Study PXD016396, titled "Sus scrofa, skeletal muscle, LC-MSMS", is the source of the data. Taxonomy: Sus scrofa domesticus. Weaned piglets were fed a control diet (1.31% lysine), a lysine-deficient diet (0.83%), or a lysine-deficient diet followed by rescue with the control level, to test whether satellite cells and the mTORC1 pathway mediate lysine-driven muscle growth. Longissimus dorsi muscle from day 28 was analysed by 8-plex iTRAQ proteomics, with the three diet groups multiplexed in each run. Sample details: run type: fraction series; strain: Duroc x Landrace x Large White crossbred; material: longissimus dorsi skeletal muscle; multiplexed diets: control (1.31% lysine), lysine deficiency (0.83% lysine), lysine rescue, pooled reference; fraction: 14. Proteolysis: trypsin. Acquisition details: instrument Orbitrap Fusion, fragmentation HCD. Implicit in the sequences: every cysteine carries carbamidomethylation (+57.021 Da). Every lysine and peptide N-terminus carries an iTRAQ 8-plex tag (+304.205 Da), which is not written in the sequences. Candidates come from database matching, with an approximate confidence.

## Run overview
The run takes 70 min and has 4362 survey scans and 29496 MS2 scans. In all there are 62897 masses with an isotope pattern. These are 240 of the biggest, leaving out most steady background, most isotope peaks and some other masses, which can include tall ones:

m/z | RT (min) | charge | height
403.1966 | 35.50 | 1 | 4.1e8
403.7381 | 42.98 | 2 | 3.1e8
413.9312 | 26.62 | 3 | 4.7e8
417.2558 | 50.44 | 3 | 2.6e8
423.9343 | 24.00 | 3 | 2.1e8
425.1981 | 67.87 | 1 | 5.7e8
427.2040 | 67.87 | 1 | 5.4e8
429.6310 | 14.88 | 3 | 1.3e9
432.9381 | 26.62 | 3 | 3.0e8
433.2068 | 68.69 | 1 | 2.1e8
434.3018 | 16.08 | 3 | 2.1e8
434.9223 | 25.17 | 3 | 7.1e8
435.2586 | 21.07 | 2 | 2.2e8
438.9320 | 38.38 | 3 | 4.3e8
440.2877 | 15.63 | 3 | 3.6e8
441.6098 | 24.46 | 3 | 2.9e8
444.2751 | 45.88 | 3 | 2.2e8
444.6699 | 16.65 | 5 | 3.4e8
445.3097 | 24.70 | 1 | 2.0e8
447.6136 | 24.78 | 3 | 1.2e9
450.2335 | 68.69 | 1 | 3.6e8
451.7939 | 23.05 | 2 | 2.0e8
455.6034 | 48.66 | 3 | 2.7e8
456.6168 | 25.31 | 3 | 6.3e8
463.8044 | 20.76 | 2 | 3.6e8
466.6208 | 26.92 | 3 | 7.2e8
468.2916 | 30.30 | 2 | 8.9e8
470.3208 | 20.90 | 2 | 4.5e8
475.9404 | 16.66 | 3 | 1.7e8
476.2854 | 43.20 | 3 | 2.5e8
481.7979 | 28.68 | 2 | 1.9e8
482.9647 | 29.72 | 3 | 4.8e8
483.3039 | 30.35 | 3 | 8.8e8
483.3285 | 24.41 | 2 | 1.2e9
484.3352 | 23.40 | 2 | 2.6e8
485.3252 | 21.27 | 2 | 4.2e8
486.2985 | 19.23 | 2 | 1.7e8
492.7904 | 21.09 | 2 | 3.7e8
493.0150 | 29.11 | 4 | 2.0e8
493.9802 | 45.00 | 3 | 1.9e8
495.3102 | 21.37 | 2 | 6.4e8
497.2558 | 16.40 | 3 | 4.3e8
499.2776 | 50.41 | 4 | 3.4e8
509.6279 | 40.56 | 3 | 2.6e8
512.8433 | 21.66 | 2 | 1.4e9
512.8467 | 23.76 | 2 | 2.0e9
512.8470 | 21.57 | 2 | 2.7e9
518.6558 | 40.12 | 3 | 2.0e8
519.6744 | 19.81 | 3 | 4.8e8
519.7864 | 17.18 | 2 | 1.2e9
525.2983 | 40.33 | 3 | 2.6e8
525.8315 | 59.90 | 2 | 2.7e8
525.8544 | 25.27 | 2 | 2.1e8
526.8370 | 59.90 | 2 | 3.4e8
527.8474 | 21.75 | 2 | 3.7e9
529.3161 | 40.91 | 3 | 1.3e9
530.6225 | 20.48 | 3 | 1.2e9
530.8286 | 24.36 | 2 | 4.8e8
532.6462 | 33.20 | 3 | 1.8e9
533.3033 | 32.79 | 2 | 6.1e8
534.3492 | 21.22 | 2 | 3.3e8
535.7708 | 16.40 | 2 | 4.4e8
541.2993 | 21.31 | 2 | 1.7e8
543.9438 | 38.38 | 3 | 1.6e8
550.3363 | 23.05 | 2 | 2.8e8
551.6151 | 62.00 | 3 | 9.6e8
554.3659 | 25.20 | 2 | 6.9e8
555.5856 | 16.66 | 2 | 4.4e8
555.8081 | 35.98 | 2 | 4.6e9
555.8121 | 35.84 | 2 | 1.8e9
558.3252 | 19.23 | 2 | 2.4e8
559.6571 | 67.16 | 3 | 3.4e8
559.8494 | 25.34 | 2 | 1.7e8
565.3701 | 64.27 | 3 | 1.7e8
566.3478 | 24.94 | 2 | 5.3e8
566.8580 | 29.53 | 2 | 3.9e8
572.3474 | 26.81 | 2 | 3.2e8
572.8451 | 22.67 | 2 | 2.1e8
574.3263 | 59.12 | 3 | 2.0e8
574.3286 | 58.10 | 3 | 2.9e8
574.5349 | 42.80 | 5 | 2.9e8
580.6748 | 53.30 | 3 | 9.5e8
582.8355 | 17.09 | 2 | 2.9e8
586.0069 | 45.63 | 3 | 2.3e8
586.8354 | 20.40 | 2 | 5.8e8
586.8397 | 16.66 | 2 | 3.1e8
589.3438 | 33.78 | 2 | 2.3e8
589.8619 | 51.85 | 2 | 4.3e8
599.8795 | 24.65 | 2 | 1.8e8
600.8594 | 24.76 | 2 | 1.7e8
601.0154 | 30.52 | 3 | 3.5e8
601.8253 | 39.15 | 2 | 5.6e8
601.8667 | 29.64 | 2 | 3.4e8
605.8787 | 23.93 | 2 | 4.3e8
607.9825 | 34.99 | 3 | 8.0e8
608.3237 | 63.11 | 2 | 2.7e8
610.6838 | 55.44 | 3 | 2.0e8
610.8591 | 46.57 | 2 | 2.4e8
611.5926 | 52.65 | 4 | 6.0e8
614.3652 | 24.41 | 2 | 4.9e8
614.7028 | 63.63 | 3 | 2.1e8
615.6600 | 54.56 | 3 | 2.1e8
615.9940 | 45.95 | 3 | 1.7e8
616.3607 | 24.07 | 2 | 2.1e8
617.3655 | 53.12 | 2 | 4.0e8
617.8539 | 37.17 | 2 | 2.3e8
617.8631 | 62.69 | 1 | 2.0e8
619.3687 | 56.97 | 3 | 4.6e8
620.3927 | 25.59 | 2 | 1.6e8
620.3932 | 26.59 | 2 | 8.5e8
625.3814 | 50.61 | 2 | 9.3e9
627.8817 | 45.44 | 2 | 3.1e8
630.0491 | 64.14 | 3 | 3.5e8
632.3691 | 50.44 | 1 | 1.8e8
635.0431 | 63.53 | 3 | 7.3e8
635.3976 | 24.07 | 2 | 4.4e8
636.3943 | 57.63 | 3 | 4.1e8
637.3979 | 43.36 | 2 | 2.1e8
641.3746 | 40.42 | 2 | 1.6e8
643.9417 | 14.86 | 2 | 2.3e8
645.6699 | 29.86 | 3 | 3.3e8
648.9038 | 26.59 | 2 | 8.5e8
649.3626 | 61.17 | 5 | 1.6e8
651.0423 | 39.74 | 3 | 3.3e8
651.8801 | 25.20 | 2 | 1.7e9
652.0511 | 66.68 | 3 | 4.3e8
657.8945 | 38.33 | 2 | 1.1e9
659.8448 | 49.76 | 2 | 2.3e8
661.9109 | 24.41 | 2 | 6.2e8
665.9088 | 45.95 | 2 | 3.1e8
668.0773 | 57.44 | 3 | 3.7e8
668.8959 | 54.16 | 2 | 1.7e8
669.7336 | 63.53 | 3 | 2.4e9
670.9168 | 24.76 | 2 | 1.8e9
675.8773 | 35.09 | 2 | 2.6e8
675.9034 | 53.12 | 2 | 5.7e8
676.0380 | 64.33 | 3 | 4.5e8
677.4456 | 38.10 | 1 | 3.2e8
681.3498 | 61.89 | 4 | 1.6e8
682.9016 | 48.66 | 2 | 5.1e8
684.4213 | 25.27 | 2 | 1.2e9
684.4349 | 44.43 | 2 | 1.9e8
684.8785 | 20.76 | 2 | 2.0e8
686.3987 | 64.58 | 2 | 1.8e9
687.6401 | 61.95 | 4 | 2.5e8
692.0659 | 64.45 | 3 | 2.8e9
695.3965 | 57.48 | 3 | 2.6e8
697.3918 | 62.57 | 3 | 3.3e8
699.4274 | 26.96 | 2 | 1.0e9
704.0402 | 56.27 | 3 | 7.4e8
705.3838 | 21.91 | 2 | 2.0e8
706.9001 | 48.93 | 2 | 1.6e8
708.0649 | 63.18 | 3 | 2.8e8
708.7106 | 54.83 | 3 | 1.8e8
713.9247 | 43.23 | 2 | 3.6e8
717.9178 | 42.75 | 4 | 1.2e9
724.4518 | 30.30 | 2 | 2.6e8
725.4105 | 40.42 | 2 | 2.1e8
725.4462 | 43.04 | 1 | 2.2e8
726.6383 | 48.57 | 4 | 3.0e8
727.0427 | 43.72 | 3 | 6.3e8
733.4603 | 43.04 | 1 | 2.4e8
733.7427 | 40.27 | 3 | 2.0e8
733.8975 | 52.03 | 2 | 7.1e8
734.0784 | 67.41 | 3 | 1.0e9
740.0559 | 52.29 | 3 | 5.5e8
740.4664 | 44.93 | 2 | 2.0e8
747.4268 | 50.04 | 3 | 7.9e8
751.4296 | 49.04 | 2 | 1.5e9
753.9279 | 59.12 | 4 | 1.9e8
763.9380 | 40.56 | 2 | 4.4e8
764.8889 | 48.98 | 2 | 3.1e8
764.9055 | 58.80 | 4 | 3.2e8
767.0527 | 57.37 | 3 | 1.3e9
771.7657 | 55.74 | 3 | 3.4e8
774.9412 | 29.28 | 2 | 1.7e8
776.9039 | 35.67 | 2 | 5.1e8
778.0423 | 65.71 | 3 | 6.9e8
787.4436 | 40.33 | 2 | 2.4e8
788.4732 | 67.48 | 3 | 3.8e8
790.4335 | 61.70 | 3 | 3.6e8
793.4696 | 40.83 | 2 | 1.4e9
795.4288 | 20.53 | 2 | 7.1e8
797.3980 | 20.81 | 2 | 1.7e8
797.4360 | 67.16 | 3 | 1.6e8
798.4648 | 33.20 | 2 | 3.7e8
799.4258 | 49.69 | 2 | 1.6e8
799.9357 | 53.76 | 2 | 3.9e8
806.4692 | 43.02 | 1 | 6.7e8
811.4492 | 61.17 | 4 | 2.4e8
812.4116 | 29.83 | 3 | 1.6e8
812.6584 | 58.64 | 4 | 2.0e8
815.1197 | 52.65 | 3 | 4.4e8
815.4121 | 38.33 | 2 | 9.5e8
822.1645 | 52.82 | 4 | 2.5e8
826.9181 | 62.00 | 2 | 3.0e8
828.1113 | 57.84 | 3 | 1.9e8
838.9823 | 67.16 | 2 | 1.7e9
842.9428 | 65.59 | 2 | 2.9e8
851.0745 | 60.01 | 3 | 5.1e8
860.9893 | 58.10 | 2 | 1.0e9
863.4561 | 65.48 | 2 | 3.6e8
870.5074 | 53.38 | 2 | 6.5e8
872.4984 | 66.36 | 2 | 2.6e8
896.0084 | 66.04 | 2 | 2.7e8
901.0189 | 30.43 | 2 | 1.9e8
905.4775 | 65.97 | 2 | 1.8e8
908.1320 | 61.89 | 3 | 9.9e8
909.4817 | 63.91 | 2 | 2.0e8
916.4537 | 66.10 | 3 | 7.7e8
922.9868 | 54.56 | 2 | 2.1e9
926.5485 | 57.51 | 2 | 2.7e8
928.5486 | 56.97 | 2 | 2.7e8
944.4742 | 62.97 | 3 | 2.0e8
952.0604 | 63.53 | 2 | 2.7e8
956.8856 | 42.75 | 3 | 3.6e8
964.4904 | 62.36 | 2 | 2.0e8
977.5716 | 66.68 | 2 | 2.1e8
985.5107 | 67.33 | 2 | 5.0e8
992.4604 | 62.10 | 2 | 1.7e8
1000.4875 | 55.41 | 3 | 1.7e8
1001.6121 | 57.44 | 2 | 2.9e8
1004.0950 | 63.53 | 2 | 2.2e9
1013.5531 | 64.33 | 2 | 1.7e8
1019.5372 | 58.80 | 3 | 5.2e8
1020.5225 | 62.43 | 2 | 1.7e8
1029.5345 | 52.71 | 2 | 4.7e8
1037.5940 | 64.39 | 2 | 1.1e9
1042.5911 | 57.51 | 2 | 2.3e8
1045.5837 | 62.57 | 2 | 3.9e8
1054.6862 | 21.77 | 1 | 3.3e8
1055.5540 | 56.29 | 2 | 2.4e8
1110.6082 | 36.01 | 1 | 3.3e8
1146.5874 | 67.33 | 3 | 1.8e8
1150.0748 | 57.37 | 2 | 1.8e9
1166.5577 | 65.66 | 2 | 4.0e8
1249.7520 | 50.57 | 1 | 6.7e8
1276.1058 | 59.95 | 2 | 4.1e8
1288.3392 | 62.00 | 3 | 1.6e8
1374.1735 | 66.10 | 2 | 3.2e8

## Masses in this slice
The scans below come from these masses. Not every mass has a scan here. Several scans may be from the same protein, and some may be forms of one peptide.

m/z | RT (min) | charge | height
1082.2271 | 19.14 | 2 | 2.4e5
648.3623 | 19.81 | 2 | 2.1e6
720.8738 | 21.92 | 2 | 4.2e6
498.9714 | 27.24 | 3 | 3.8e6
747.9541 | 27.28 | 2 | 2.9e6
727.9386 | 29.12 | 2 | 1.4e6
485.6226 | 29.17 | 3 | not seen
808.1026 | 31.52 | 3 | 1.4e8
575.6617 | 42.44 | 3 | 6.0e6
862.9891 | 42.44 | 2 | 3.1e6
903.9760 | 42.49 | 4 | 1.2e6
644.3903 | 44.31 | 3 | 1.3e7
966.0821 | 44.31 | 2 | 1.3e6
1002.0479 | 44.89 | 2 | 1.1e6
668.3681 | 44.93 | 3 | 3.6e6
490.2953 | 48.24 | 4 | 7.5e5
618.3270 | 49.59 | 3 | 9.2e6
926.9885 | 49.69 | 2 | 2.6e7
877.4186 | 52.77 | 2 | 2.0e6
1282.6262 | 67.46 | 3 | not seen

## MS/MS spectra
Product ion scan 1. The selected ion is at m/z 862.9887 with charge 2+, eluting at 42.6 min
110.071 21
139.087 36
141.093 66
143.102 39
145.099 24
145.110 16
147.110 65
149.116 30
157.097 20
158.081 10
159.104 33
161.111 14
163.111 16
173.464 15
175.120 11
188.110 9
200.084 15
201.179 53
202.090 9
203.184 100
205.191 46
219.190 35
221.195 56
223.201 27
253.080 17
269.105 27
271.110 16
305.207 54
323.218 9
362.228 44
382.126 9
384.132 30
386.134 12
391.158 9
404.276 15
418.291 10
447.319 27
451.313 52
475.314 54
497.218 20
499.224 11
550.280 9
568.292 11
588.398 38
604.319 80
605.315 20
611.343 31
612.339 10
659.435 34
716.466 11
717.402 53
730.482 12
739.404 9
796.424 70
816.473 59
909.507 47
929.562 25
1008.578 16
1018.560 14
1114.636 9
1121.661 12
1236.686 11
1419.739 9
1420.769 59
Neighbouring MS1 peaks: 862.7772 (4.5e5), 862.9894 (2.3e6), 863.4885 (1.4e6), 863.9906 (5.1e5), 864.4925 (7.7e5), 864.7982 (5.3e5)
Sequences that fit: {"PSDIVIGQCK": 0.99}
Protein: Histidine-rich glycoprotein (A0A8D1ISJ5)
Identified fragments:
451.313 → y1
611.343 → y2
739.404 → y3
796.424 → y4
909.507 → y5
1008.578 → y6
1121.661 → y7
1236.686 → y8
604.319 → b3
717.402 → b4
816.473 → b5
929.562 → b6
1114.636 → b8

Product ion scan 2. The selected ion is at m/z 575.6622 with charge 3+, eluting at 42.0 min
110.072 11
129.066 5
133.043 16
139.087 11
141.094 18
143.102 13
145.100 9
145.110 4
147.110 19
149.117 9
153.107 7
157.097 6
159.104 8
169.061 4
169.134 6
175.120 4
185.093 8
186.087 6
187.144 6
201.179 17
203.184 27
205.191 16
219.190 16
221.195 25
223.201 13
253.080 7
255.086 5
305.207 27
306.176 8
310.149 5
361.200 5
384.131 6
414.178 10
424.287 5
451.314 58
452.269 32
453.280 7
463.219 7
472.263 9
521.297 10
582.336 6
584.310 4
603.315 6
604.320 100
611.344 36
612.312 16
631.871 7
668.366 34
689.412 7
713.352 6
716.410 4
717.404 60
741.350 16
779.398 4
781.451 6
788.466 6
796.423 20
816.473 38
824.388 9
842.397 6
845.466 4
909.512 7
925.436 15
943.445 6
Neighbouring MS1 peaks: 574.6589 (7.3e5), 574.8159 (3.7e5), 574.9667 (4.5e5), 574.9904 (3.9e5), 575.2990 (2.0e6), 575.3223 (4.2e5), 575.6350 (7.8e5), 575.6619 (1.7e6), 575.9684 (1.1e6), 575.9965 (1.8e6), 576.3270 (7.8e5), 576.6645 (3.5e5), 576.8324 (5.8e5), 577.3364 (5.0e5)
Same neutral mass as scan 1, at another charge. The peaks in common include that scan's b3, b4, b5, y1, y2, y4 and y5.
Sequences that fit: {"PSDIVIGQCK": 0.99}
Protein: Histidine-rich glycoprotein (A0A8D1ISJ5)
Identified fragments:
451.314 → y1
611.344 → y2
306.176 → y2^2+
796.423 → y4
909.512 → y5
604.320 → b3
717.404 → b4
816.473 → b5
779.398 → y4-NH3
689.412 → a4
133.043 → imm. C(cam)

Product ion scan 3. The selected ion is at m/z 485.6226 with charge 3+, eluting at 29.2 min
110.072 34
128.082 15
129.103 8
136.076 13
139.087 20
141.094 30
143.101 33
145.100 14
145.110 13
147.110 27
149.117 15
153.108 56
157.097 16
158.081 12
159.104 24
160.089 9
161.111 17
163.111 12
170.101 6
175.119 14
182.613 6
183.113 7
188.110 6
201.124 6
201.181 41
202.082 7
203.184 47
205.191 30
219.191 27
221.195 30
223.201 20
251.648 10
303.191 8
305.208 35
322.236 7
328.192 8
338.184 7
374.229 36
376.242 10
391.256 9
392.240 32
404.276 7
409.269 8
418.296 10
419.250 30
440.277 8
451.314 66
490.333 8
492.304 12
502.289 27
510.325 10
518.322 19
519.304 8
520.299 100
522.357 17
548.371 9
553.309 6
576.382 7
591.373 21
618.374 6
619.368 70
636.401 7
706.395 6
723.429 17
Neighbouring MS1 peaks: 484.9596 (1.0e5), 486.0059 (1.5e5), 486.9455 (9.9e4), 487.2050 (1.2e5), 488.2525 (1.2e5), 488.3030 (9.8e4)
Sequences that fit: {"SQVISNAK": 0.90}
Protein: Heat shock 70 kDa protein 4 (HSPA4, A0A8D1Y8A4)
Identified fragments:
451.314 → y1
522.357 → y2
636.401 → y3
723.429 → y4
392.240 → b1
520.299 → b2
619.368 → b3
706.395 → y4-NH3
502.289 → b2-H2O
492.304 → a2
591.373 → a3

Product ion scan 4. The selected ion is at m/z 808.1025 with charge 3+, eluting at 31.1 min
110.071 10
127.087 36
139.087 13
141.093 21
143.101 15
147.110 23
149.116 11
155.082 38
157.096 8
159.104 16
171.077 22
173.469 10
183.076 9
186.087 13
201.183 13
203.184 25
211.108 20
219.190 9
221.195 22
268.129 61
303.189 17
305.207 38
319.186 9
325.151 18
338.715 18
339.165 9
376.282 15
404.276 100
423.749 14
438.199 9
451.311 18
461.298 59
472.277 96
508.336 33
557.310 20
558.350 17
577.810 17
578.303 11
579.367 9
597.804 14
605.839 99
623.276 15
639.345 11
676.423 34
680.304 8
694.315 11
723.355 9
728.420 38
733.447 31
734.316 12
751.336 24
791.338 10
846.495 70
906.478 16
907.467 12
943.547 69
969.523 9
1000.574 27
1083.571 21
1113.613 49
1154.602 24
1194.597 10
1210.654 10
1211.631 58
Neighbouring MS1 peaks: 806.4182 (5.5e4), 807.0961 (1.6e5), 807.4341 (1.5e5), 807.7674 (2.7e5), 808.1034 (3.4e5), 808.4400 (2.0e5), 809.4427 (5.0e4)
Sequences that fit: {"GDIGPCGPPGPPGIP[Oxidation]GPAGK": 0.40}
Protein: Pulmonary surfactant-associated protein D (SFTPD, Q9N1X4), if the peptide is right
Identified fragments:
451.311 → y1
508.336 → y2
579.367 → y3
676.423 → y4
338.715 → y4^2+
733.447 → y5
846.495 → y6
423.749 → y6^2+

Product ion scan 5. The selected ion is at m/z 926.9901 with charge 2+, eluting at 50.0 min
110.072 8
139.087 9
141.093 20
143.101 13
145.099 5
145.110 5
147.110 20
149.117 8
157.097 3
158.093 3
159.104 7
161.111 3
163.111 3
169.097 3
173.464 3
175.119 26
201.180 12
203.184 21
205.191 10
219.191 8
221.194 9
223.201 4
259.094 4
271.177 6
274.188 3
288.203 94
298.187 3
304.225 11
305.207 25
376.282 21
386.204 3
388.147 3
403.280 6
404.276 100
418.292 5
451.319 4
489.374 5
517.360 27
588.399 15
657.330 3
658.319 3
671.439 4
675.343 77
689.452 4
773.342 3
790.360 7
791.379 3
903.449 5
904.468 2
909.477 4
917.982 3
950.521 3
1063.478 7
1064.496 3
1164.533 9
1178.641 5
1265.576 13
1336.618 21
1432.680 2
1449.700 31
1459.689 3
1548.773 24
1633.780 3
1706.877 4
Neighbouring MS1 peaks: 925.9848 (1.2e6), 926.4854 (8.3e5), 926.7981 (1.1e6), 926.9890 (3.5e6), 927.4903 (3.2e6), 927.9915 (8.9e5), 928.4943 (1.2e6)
Sequences that fit: {"VIATTCLDGSQDLR": 0.99}
Protein: Histidine-rich glycoprotein (A0A8D1ISJ5)
Identified fragments:
175.119 → y1
288.203 → y2
675.343 → y6
790.360 → y7
903.449 → y8
1063.478 → y9
1164.533 → y10
1265.576 → y11
1336.618 → y12
1449.700 → y13
404.276 → b1
517.360 → b2
588.399 → b3
689.452 → b4
950.521 → b6
1178.641 → b8
158.093 → y1-NH3
271.177 → y2-NH3
386.204 → y3-NH3
657.330 → y6-H2O
658.319 → y6-NH3
773.342 → y7-NH3
1432.680 → y13-NH3
671.439 → b4-H2O
1548.773 → b12-NH3
376.282 → a1
489.374 → a2
917.982 → precursor-H2O^2+
388.147 → int. DGSQ

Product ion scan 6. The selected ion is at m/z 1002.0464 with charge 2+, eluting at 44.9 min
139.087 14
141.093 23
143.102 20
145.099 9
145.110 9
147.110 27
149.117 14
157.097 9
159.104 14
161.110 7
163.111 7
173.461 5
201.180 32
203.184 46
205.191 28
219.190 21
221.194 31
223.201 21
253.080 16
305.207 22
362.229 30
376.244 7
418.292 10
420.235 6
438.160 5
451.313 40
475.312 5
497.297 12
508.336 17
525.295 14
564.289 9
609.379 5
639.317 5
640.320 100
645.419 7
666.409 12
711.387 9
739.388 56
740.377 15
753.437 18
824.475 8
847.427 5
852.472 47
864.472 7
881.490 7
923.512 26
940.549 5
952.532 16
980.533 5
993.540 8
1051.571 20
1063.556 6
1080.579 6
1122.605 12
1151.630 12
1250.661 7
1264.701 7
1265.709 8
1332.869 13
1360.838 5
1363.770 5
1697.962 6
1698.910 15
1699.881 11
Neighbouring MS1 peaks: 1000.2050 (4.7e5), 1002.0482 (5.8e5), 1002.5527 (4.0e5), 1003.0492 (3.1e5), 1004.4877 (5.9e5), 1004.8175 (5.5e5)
Sequences that fit: {"GYDVIAQAQSGTGK": 0.99}
Protein: RNA helicase (EIF4A2, A0A8D0P6U4)
Identified fragments:
451.313 → y1
508.336 → y2
609.379 → y3
666.409 → y4
753.437 → y5
881.490 → y6
952.532 → y7
1080.579 → y8
1151.630 → y9
1264.701 → y10
1363.770 → y11
362.229 → b1
525.295 → b2
640.320 → b3
739.388 → b4
852.472 → b5
923.512 → b6
1051.571 → b7
1122.605 → b8
1250.661 → b9
864.472 → y6-NH3
1063.556 → y8-NH3
497.297 → a2
824.475 → a5
993.540 → precursor-NH3^2+
1265.709 → y10 iso1

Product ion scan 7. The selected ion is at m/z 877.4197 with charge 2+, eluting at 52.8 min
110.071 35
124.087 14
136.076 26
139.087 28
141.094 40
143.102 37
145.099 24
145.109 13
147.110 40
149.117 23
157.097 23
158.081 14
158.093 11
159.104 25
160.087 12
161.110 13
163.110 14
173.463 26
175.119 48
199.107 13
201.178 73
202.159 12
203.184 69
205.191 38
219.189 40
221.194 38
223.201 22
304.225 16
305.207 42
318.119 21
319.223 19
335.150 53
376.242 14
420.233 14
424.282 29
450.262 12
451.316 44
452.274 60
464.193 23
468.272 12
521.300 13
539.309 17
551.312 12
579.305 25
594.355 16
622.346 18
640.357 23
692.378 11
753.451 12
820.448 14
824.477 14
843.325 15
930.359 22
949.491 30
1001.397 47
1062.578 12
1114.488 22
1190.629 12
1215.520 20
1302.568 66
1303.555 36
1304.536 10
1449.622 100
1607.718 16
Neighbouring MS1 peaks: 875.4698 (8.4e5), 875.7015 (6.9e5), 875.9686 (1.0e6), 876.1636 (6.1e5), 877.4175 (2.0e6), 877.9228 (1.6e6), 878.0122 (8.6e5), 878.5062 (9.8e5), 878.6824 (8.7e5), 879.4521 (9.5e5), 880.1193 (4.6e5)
Sequences that fit: {"FSTIASSYEECR": 0.99}
Protein: Dipeptidyl peptidase 3 (A0A8D1RQQ5)
Identified fragments:
175.119 → y1
335.150 → y2
464.193 → y3
843.325 → y6
930.359 → y7
1001.397 → y8
1114.488 → y9
1215.520 → y10
1302.568 → y11
452.274 → b1
539.309 → b2
640.357 → b3
753.451 → b4
824.477 → b5
158.093 → y1-NH3
318.119 → y2-NH3
521.300 → b2-H2O
622.346 → b3-H2O
424.282 → a1
136.076 → imm. Y

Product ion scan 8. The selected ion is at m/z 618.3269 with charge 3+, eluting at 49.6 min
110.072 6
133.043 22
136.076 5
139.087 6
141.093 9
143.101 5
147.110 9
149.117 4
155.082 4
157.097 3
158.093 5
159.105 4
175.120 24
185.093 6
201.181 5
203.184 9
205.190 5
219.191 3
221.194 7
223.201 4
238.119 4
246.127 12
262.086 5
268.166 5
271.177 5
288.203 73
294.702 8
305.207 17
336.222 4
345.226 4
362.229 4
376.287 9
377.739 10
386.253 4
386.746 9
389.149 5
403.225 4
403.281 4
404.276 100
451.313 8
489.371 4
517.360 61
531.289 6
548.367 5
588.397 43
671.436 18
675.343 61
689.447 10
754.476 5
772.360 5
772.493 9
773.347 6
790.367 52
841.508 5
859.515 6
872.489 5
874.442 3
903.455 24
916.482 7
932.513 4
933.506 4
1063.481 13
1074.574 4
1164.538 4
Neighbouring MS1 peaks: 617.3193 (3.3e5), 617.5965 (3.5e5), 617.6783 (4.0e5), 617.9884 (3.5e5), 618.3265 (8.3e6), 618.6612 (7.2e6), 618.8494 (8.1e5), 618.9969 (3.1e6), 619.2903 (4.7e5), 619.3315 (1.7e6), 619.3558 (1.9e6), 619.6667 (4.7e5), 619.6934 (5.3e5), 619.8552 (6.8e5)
Same neutral mass as scan 5, in a different charge state and at about the same time. The peaks in common include that scan's b4, y1, y2, y6, y7, y8, y9 and y10.
Sequences that fit: {"VIATTCLDGSQDLR": 0.99}
Protein: Histidine-rich glycoprotein (A0A8D1ISJ5)
Identified fragments:
175.120 → y1
288.203 → y2
403.225 → y3
531.289 → y4
675.343 → y6
790.367 → y7
903.455 → y8
1063.481 → y9
1164.538 → y10
404.276 → b1
517.360 → b2
588.397 → b3
689.447 → b4
158.093 → y1-NH3
271.177 → y2-NH3
772.360 → y7-H2O
773.347 → y7-NH3
671.436 → b4-H2O
772.493 → b5-H2O
932.513 → b6-H2O
376.287 → a1
489.371 → a2
262.086 → int. TC
389.149 → int. CLD
133.043 → imm. C(cam)

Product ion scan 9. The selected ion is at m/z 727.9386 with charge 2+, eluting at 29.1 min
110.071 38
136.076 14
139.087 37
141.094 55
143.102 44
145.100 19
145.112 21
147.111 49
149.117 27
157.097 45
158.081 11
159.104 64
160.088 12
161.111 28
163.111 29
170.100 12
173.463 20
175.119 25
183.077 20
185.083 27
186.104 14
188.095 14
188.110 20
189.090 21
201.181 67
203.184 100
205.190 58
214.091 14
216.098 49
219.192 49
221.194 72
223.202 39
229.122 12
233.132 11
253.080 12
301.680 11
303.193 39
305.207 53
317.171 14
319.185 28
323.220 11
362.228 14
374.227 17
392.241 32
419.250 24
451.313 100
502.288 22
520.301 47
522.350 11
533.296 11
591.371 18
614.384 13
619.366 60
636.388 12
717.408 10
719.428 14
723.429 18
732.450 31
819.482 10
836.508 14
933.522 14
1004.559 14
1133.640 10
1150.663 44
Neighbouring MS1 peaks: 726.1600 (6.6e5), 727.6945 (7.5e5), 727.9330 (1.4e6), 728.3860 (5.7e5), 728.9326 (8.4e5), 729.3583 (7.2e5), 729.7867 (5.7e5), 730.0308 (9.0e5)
Same neutral mass as scan 3, in a different charge state and at about the same time. Shared peaks include that scan's b1, b2, b3, y1, y2, y3 and y4.
Sequences that fit: {"SQVISNAK": 0.99}
Protein: Heat shock 70 kDa protein 4 (HSPA4, A0A8D1Y8A4)
Identified fragments:
451.313 → y1
522.350 → y2
636.388 → y3
723.429 → y4
836.508 → y5
392.241 → b1
520.301 → b2
619.366 → b3
732.450 → b4
819.482 → b5
933.522 → b6
1004.559 → b7
502.288 → b2-H2O
591.371 → a3
719.428 → precursor-NH3^2+
305.207 → cleaved tag

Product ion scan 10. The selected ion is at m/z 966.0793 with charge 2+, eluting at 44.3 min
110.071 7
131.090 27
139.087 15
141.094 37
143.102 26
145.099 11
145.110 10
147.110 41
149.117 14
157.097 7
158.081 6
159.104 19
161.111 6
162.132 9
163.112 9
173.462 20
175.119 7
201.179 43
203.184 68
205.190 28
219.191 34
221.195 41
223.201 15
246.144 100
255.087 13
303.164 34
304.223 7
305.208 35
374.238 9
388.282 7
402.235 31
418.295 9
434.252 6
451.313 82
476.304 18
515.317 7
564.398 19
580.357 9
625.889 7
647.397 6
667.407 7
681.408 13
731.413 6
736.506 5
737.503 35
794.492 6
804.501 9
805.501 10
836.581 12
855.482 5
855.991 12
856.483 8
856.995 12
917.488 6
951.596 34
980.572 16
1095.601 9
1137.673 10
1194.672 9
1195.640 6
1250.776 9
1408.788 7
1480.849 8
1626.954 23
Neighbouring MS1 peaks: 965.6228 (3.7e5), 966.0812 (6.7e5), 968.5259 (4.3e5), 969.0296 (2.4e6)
Sequences that fit: {"KVDWLTEK": 0.99}
Protein: RNA helicase (EIF4A2, A0A8D0P6U4)
Identified fragments:
451.313 → y1
580.357 → y2
681.408 → y3
794.492 → y4
980.572 → y5
1095.601 → y6
1194.672 → y7
737.503 → b1
836.581 → b2
951.596 → b3
1137.673 → b4
1250.776 → b5
625.889 → b5^2+
1480.849 → b7
667.407 → b6-H2O^2+

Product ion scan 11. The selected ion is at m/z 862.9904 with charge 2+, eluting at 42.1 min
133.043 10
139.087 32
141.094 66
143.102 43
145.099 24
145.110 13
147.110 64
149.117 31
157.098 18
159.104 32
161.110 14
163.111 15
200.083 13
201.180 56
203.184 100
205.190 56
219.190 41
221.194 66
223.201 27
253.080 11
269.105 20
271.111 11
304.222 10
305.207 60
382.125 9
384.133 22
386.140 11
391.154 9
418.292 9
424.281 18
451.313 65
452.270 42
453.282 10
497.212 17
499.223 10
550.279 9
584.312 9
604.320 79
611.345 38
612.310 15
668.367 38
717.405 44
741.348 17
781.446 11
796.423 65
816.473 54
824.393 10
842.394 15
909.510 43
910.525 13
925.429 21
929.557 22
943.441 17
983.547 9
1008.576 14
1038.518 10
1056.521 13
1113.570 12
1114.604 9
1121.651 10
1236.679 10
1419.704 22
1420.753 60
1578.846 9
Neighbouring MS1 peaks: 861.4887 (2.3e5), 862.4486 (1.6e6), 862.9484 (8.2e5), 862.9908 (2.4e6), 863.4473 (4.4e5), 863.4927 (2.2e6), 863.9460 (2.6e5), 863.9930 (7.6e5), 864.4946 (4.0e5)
The same neutral mass as scan 2, at another charge and at about the same time. The peaks in common include scan 2's b3, b4, b5, y1, y2, y4 and y5.
Sequences that fit: {"PSDIVIGQCK": 0.99}
Protein: Histidine-rich glycoprotein (A0A8D1ISJ5)
Identified fragments:
451.313 → y1
611.345 → y2
796.423 → y4
909.510 → y5
1008.576 → y6
1121.651 → y7
1236.679 → y8
604.320 → b3
717.405 → b4
816.473 → b5
929.557 → b6
133.043 → imm. C(cam)

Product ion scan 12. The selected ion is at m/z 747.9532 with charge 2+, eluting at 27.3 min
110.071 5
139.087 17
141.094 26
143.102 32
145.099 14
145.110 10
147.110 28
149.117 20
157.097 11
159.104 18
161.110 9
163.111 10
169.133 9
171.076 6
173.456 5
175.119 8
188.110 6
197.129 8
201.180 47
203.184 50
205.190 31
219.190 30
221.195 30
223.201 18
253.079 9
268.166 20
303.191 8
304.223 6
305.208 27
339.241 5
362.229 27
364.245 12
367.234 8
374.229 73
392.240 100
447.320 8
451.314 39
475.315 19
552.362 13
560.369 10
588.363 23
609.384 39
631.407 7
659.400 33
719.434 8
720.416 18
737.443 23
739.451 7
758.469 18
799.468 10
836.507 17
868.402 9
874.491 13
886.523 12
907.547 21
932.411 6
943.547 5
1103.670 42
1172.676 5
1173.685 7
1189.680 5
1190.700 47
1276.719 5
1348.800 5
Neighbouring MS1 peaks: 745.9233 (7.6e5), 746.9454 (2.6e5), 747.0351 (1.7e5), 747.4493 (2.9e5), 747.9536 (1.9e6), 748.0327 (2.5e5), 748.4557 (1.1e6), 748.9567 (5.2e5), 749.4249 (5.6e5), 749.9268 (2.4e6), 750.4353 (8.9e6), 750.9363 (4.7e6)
Sequences that fit: {"SPVAVQGTK": 0.99}
Protein: Delta(3,5)-Delta(2,4)-dienoyl-CoA isomerase, mitochondrial (A0A8D1XL17)
Identified fragments:
451.314 → y1
552.362 → y2
609.384 → y3
737.443 → y4
836.507 → y5
907.547 → y6
1103.670 → y8
392.240 → b1
588.363 → b3
659.400 → b4
758.469 → b5
886.523 → b6
943.547 → b7
719.434 → y4-H2O
720.416 → y4-NH3
364.245 → a1
560.369 → a3
631.407 → a4
268.166 → int. PVA
367.234 → int. PVAV

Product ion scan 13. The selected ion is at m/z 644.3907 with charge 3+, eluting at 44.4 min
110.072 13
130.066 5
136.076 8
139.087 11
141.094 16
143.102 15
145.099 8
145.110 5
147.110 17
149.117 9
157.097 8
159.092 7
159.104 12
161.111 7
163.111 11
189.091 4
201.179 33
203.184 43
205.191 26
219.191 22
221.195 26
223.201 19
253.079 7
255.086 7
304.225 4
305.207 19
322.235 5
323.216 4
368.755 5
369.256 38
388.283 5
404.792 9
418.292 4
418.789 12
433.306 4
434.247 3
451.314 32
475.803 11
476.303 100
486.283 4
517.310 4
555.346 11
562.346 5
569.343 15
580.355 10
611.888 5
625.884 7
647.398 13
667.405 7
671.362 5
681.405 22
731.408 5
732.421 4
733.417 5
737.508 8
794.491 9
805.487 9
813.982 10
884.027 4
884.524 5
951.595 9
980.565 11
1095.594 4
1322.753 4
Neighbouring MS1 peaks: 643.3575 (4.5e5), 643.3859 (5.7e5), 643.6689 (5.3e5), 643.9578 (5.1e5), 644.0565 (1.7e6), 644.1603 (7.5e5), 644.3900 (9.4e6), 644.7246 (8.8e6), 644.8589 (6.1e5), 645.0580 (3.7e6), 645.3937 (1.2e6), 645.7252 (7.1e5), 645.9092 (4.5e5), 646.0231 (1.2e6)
The same neutral mass as scan 10, at another charge and at about the same time. Shared peaks include scan 10's b3, b5^2+, y1, y2, y3, y4, y5 and y6.
Sequences that fit: {"KVDWLTEK": 0.99}
Protein: RNA helicase (EIF4A2, A0A8D0P6U4)
Identified fragments:
451.314 → y1
580.355 → y2
681.405 → y3
794.491 → y4
980.565 → y5
1095.594 → y6
737.508 → b1
369.256 → b1^2+
418.789 → b2^2+
951.595 → b3
476.303 → b3^2+
569.343 → b4^2+
625.884 → b5^2+
433.306 → y1-H2O
562.346 → y2-H2O
667.405 → b6-H2O^2+
732.421 → b7-NH3^2+
159.092 → imm. W
305.207 → cleaved tag

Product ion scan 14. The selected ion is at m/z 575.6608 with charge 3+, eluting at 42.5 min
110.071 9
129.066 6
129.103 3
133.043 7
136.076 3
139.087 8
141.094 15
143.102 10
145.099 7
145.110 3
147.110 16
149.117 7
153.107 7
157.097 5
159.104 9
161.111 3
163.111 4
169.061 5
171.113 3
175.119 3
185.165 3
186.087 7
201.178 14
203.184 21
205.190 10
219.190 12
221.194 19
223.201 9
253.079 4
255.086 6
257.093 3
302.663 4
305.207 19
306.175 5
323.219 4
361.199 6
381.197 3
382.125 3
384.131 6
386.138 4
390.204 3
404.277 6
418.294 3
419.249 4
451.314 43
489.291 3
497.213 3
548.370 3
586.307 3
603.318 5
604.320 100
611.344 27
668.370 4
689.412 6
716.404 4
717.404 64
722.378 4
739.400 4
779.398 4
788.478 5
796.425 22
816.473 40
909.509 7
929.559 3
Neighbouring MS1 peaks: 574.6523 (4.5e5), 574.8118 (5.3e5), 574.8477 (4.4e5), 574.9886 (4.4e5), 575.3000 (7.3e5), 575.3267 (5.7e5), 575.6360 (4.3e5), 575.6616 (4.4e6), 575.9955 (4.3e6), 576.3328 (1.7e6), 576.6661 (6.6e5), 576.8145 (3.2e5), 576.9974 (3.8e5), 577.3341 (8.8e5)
The same neutral mass as scan 1, in a different charge state and at about the same time. Recurring here: that scan's b4, b5, b6, y1, y2, y3, y4 and y5.
Sequences that fit: {"PSDIVIGQCK": 0.99}
Protein: Histidine-rich glycoprotein (A0A8D1ISJ5)
Identified fragments:
451.314 → y1
611.344 → y2
306.175 → y2^2+
739.400 → y3
796.425 → y4
909.509 → y5
489.291 → b2
604.320 → b3
717.404 → b4
816.473 → b5
929.559 → b6
722.378 → y3-NH3
779.398 → y4-NH3
390.204 → y4-NH3^2+
586.307 → b3-H2O
689.412 → a4
788.478 → a5
171.113 → int. IG
186.087 → int. GQ
133.043 → imm. C(cam)

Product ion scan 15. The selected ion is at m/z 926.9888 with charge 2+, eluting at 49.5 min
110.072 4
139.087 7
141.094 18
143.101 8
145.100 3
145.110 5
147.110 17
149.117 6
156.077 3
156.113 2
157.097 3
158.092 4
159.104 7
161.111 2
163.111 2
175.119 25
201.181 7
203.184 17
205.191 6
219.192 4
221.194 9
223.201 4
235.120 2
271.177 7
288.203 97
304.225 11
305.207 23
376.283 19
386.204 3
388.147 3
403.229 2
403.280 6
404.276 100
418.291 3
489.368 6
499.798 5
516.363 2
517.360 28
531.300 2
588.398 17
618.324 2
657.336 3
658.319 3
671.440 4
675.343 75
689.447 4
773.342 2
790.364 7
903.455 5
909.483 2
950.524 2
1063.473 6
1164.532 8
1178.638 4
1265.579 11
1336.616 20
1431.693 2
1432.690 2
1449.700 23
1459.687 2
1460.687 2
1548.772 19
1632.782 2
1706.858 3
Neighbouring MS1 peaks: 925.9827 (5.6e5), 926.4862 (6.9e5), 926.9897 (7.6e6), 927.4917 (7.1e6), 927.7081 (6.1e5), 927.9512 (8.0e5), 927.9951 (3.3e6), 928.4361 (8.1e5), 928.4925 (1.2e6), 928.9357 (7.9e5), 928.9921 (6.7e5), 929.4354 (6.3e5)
The same precursor as scan 5 and at about the same time. Shared peaks include that scan's y6, y7, y8, y9, y10, y11, y12 and y13.
Sequences that fit: {"VIATTCLDGSQDLR": 0.99}
Protein: Histidine-rich glycoprotein (A0A8D1ISJ5)
Identified fragments:
175.119 → y1
288.203 → y2
403.229 → y3
618.324 → y5
675.343 → y6
790.364 → y7
903.455 → y8
1063.473 → y9
1164.532 → y10
1265.579 → y11
1336.616 → y12
1449.700 → y13
404.276 → b1
517.360 → b2
588.398 → b3
689.447 → b4
950.524 → b6
1178.638 → b8
158.092 → y1-NH3
271.177 → y2-NH3
386.204 → y3-NH3
657.336 → y6-H2O
658.319 → y6-NH3
773.342 → y7-NH3
1431.693 → y13-H2O
1432.690 → y13-NH3
671.440 → b4-H2O
1548.772 → b12-NH3
376.283 → a1
489.368 → a2
388.147 → int. DGSQ

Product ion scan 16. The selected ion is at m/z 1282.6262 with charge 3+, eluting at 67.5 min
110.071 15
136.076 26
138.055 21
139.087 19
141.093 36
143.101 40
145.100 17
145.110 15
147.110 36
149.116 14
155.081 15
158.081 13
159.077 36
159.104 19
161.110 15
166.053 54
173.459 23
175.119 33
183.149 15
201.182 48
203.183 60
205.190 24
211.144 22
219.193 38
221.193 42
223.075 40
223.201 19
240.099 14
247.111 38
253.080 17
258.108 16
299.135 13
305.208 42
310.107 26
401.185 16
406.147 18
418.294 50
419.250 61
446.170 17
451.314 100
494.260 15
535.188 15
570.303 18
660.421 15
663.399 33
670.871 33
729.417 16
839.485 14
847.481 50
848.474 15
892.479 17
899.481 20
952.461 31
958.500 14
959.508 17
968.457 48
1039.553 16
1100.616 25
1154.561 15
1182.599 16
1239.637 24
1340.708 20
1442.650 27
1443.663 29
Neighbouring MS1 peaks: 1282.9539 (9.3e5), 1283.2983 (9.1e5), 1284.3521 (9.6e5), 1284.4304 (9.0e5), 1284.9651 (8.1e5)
Sequences that fit: {"NPVNYFAEVEQM[Oxidation]AFDPSNMPPGIEPSPDK as its M+1 isotope": 0.35, "NPVNYFAEVEQMAFDPSNM[Oxidation]PPGIEPSPDK as its M+1 isotope": 0.30, "NPVNYFAEVEQMAFDPSNMPP[Oxidation]GIEPSPDK as its M+1 isotope": 0.15, "NPVNYFAEVEQMAFDP[Oxidation]SNMPPGIEPSPDK as its M+1 isotope": 0.10}
Protein: Catalase (CAT, O62839)
Identified fragments, taking the likeliest candidate:
451.314 → y1
663.399 → y3
847.481 → y5
670.871 → y10^2+
419.250 → b1
729.417 → b4
892.479 → b5
1039.553 → b6
1239.637 → b8
958.500 → y6-H2O
959.508 → y6-NH3
299.135 → int. PSN
494.260 → int. PPGIE
136.076 → imm. Y

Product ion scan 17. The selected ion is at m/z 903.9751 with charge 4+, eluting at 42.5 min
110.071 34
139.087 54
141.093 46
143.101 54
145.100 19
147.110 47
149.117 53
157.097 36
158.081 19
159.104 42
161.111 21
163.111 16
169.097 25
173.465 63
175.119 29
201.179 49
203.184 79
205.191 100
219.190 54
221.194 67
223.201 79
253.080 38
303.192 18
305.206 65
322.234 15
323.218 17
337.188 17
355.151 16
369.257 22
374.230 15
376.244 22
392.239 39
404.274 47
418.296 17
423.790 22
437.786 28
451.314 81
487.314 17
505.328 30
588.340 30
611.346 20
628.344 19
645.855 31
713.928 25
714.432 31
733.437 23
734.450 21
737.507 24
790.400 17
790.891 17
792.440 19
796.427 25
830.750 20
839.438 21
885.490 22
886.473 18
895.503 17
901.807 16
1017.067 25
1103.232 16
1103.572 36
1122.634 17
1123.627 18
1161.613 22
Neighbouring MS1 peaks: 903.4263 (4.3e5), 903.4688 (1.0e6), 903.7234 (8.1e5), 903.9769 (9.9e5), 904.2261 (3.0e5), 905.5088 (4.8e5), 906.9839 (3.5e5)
Sequences that fit: {"KHWDDCEPAVSTRPSDIVIGQCK as its M+2 isotope": 0.90}
Protein: Histidine-rich glycoprotein (A0A8D1ISJ5)
Identified fragments:
451.314 → y1
611.346 → y2
796.427 → y4
737.507 → b1
369.257 → b1^2+
437.786 → b2^2+
588.340 → b4^2+
645.855 → b5^2+
790.400 → b7^2+
830.750 → b16^3+
110.071 → imm. H

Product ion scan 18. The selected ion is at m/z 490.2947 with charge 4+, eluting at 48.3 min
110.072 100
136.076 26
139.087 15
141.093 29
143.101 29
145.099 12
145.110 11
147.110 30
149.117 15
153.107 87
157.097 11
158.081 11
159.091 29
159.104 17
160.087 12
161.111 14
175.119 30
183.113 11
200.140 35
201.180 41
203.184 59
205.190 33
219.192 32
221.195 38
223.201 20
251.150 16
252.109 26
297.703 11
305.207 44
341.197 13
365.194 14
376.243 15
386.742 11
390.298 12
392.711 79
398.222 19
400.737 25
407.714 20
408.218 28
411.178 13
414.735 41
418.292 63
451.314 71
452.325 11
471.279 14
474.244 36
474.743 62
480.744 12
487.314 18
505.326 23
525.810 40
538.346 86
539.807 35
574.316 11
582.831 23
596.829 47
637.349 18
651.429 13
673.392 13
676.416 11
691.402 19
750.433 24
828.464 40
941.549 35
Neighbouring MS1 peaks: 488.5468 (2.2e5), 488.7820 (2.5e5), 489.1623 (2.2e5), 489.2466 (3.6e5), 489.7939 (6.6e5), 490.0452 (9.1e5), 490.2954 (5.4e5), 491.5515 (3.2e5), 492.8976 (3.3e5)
Sequences that fit: {"ISWHLHNLISK as its M+2 isotope": 0.99}
Protein: Delta(3,5)-Delta(2,4)-dienoyl-CoA isomerase, mitochondrial (A0A8D1XL17)
Identified fragments:
451.314 → y1
538.346 → y2
651.429 → y3
418.292 → b1
505.326 → b2
691.402 → b3
828.464 → b4
414.735 → b4^2+
941.549 → b5
471.279 → b5^2+
539.807 → b6^2+
596.829 → b7^2+
398.222 → b7^3+
487.314 → b2-H2O
673.392 → b3-H2O
390.298 → a1
365.194 → int. LHN
411.178 → int. SWH
110.072 → imm. H
159.091 → imm. W

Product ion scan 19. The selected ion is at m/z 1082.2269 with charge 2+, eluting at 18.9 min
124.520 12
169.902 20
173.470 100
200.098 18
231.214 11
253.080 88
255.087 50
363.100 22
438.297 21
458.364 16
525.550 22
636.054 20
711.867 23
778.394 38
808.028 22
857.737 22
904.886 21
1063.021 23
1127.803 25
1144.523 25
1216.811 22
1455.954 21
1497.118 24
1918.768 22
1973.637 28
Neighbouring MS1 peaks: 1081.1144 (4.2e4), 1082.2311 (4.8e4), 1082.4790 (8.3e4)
Sequences that fit: no peptide assigned

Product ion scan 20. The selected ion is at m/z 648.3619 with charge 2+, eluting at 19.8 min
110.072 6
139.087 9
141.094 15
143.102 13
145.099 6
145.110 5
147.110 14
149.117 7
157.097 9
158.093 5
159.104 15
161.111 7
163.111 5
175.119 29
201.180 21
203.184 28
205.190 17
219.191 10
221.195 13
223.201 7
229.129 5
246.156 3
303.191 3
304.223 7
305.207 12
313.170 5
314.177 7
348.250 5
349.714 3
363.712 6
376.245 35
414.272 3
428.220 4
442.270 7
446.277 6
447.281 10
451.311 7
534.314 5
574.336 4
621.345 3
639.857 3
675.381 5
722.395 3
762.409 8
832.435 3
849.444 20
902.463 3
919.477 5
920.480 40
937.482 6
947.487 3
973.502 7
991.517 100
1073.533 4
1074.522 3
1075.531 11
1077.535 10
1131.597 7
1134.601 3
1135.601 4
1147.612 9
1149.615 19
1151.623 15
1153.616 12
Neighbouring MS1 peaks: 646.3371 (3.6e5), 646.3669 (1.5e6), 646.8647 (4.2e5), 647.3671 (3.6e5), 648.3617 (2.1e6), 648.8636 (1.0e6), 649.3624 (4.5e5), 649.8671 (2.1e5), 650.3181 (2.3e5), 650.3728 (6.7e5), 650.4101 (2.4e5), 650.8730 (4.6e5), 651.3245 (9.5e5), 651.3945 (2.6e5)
Sequences that fit: {"AASSTQSLAR": 0.99}
Protein: Nuclear mitotic apparatus protein 1 (NUMA1, A0A0B8RSH5)
Identified fragments:
175.119 → y1
246.156 → y2
446.277 → y4
574.336 → y5
675.381 → y6
762.409 → y7
849.444 → y8
920.480 → y9
376.245 → b1
447.281 → b2
534.314 → b3
621.345 → b4
722.395 → b5
937.482 → b7
158.093 → y1-NH3
229.129 → y2-NH3
902.463 → y9-H2O
832.435 → b6-H2O
919.477 → b7-H2O
348.250 → a1
639.857 → precursor-NH3^2+

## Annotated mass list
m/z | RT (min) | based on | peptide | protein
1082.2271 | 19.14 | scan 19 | unknown | -
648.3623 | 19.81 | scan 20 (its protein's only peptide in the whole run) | AASSTQSLAR | NUMA1 (rests on one peptide)
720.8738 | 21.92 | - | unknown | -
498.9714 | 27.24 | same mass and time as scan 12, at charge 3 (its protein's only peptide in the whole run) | SPVAVQGTK | Delta(3,5)-Delta(2,4)-dienoyl-CoA isomerase, mitochondrial (A0A8D1XL17) (rests on one peptide)
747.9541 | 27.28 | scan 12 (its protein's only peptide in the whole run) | SPVAVQGTK | Delta(3,5)-Delta(2,4)-dienoyl-CoA isomerase, mitochondrial (A0A8D1XL17) (rests on one peptide)
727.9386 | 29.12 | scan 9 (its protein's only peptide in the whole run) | SQVISNAK | HSPA4 (rests on one peptide)
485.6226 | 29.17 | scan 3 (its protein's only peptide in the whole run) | SQVISNAK | HSPA4 (rests on one peptide)
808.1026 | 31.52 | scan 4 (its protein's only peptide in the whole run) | GDIGPCGPPGPPGIP[Oxidation]GPAGK (only a guess) | SFTPD, if the peptide is right (rests on one peptide)
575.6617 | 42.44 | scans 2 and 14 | PSDIVIGQCK | Histidine-rich glycoprotein (A0A8D1ISJ5)
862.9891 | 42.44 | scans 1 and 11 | PSDIVIGQCK | Histidine-rich glycoprotein (A0A8D1ISJ5)
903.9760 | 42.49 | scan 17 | KHWDDCEPAVSTRPSDIVIGQCK as its M+2 isotope | Histidine-rich glycoprotein (A0A8D1ISJ5)
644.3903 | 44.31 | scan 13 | KVDWLTEK | EIF4A2
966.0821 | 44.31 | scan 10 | KVDWLTEK | EIF4A2
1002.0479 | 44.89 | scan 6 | GYDVIAQAQSGTGK | EIF4A2
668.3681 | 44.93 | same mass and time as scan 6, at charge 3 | GYDVIAQAQSGTGK | EIF4A2
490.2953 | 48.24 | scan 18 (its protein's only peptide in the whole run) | ISWHLHNLISK as its M+2 isotope | Delta(3,5)-Delta(2,4)-dienoyl-CoA isomerase, mitochondrial (A0A8D1XL17) (rests on one peptide)
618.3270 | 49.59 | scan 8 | VIATTCLDGSQDLR | Histidine-rich glycoprotein (A0A8D1ISJ5)
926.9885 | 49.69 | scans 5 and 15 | VIATTCLDGSQDLR | Histidine-rich glycoprotein (A0A8D1ISJ5)
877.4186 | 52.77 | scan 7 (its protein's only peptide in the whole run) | FSTIASSYEECR | Dipeptidyl peptidase 3 (A0A8D1RQQ5) (rests on one peptide)
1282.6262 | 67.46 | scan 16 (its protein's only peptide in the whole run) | NPVNYFAEVEQM[Oxidation]AFDPSNMPPGIEPSPDK as its M+1 isotope (site uncertain) | CAT (rests on one peptide)

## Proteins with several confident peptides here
- Scans 1, 2, 5, 8, 11, 14, 15 and 17: 3 peptides of Histidine-rich glycoprotein (A0A8D1ISJ5). These scans cover residues 87-123 of its 561 residues.
- Scans 6, 10 and 13: 2 peptides of RNA helicase (EIF4A2, A0A8D0P6U4). These scans cover residues 70-83 and 285-292 of its 448 residues.
- Scans 12 and 18: 2 peptides of Delta(3,5)-Delta(2,4)-dienoyl-CoA isomerase, mitochondrial (A0A8D1XL17). These scans cover residues 179-189 and 309-317 of its 369 residues.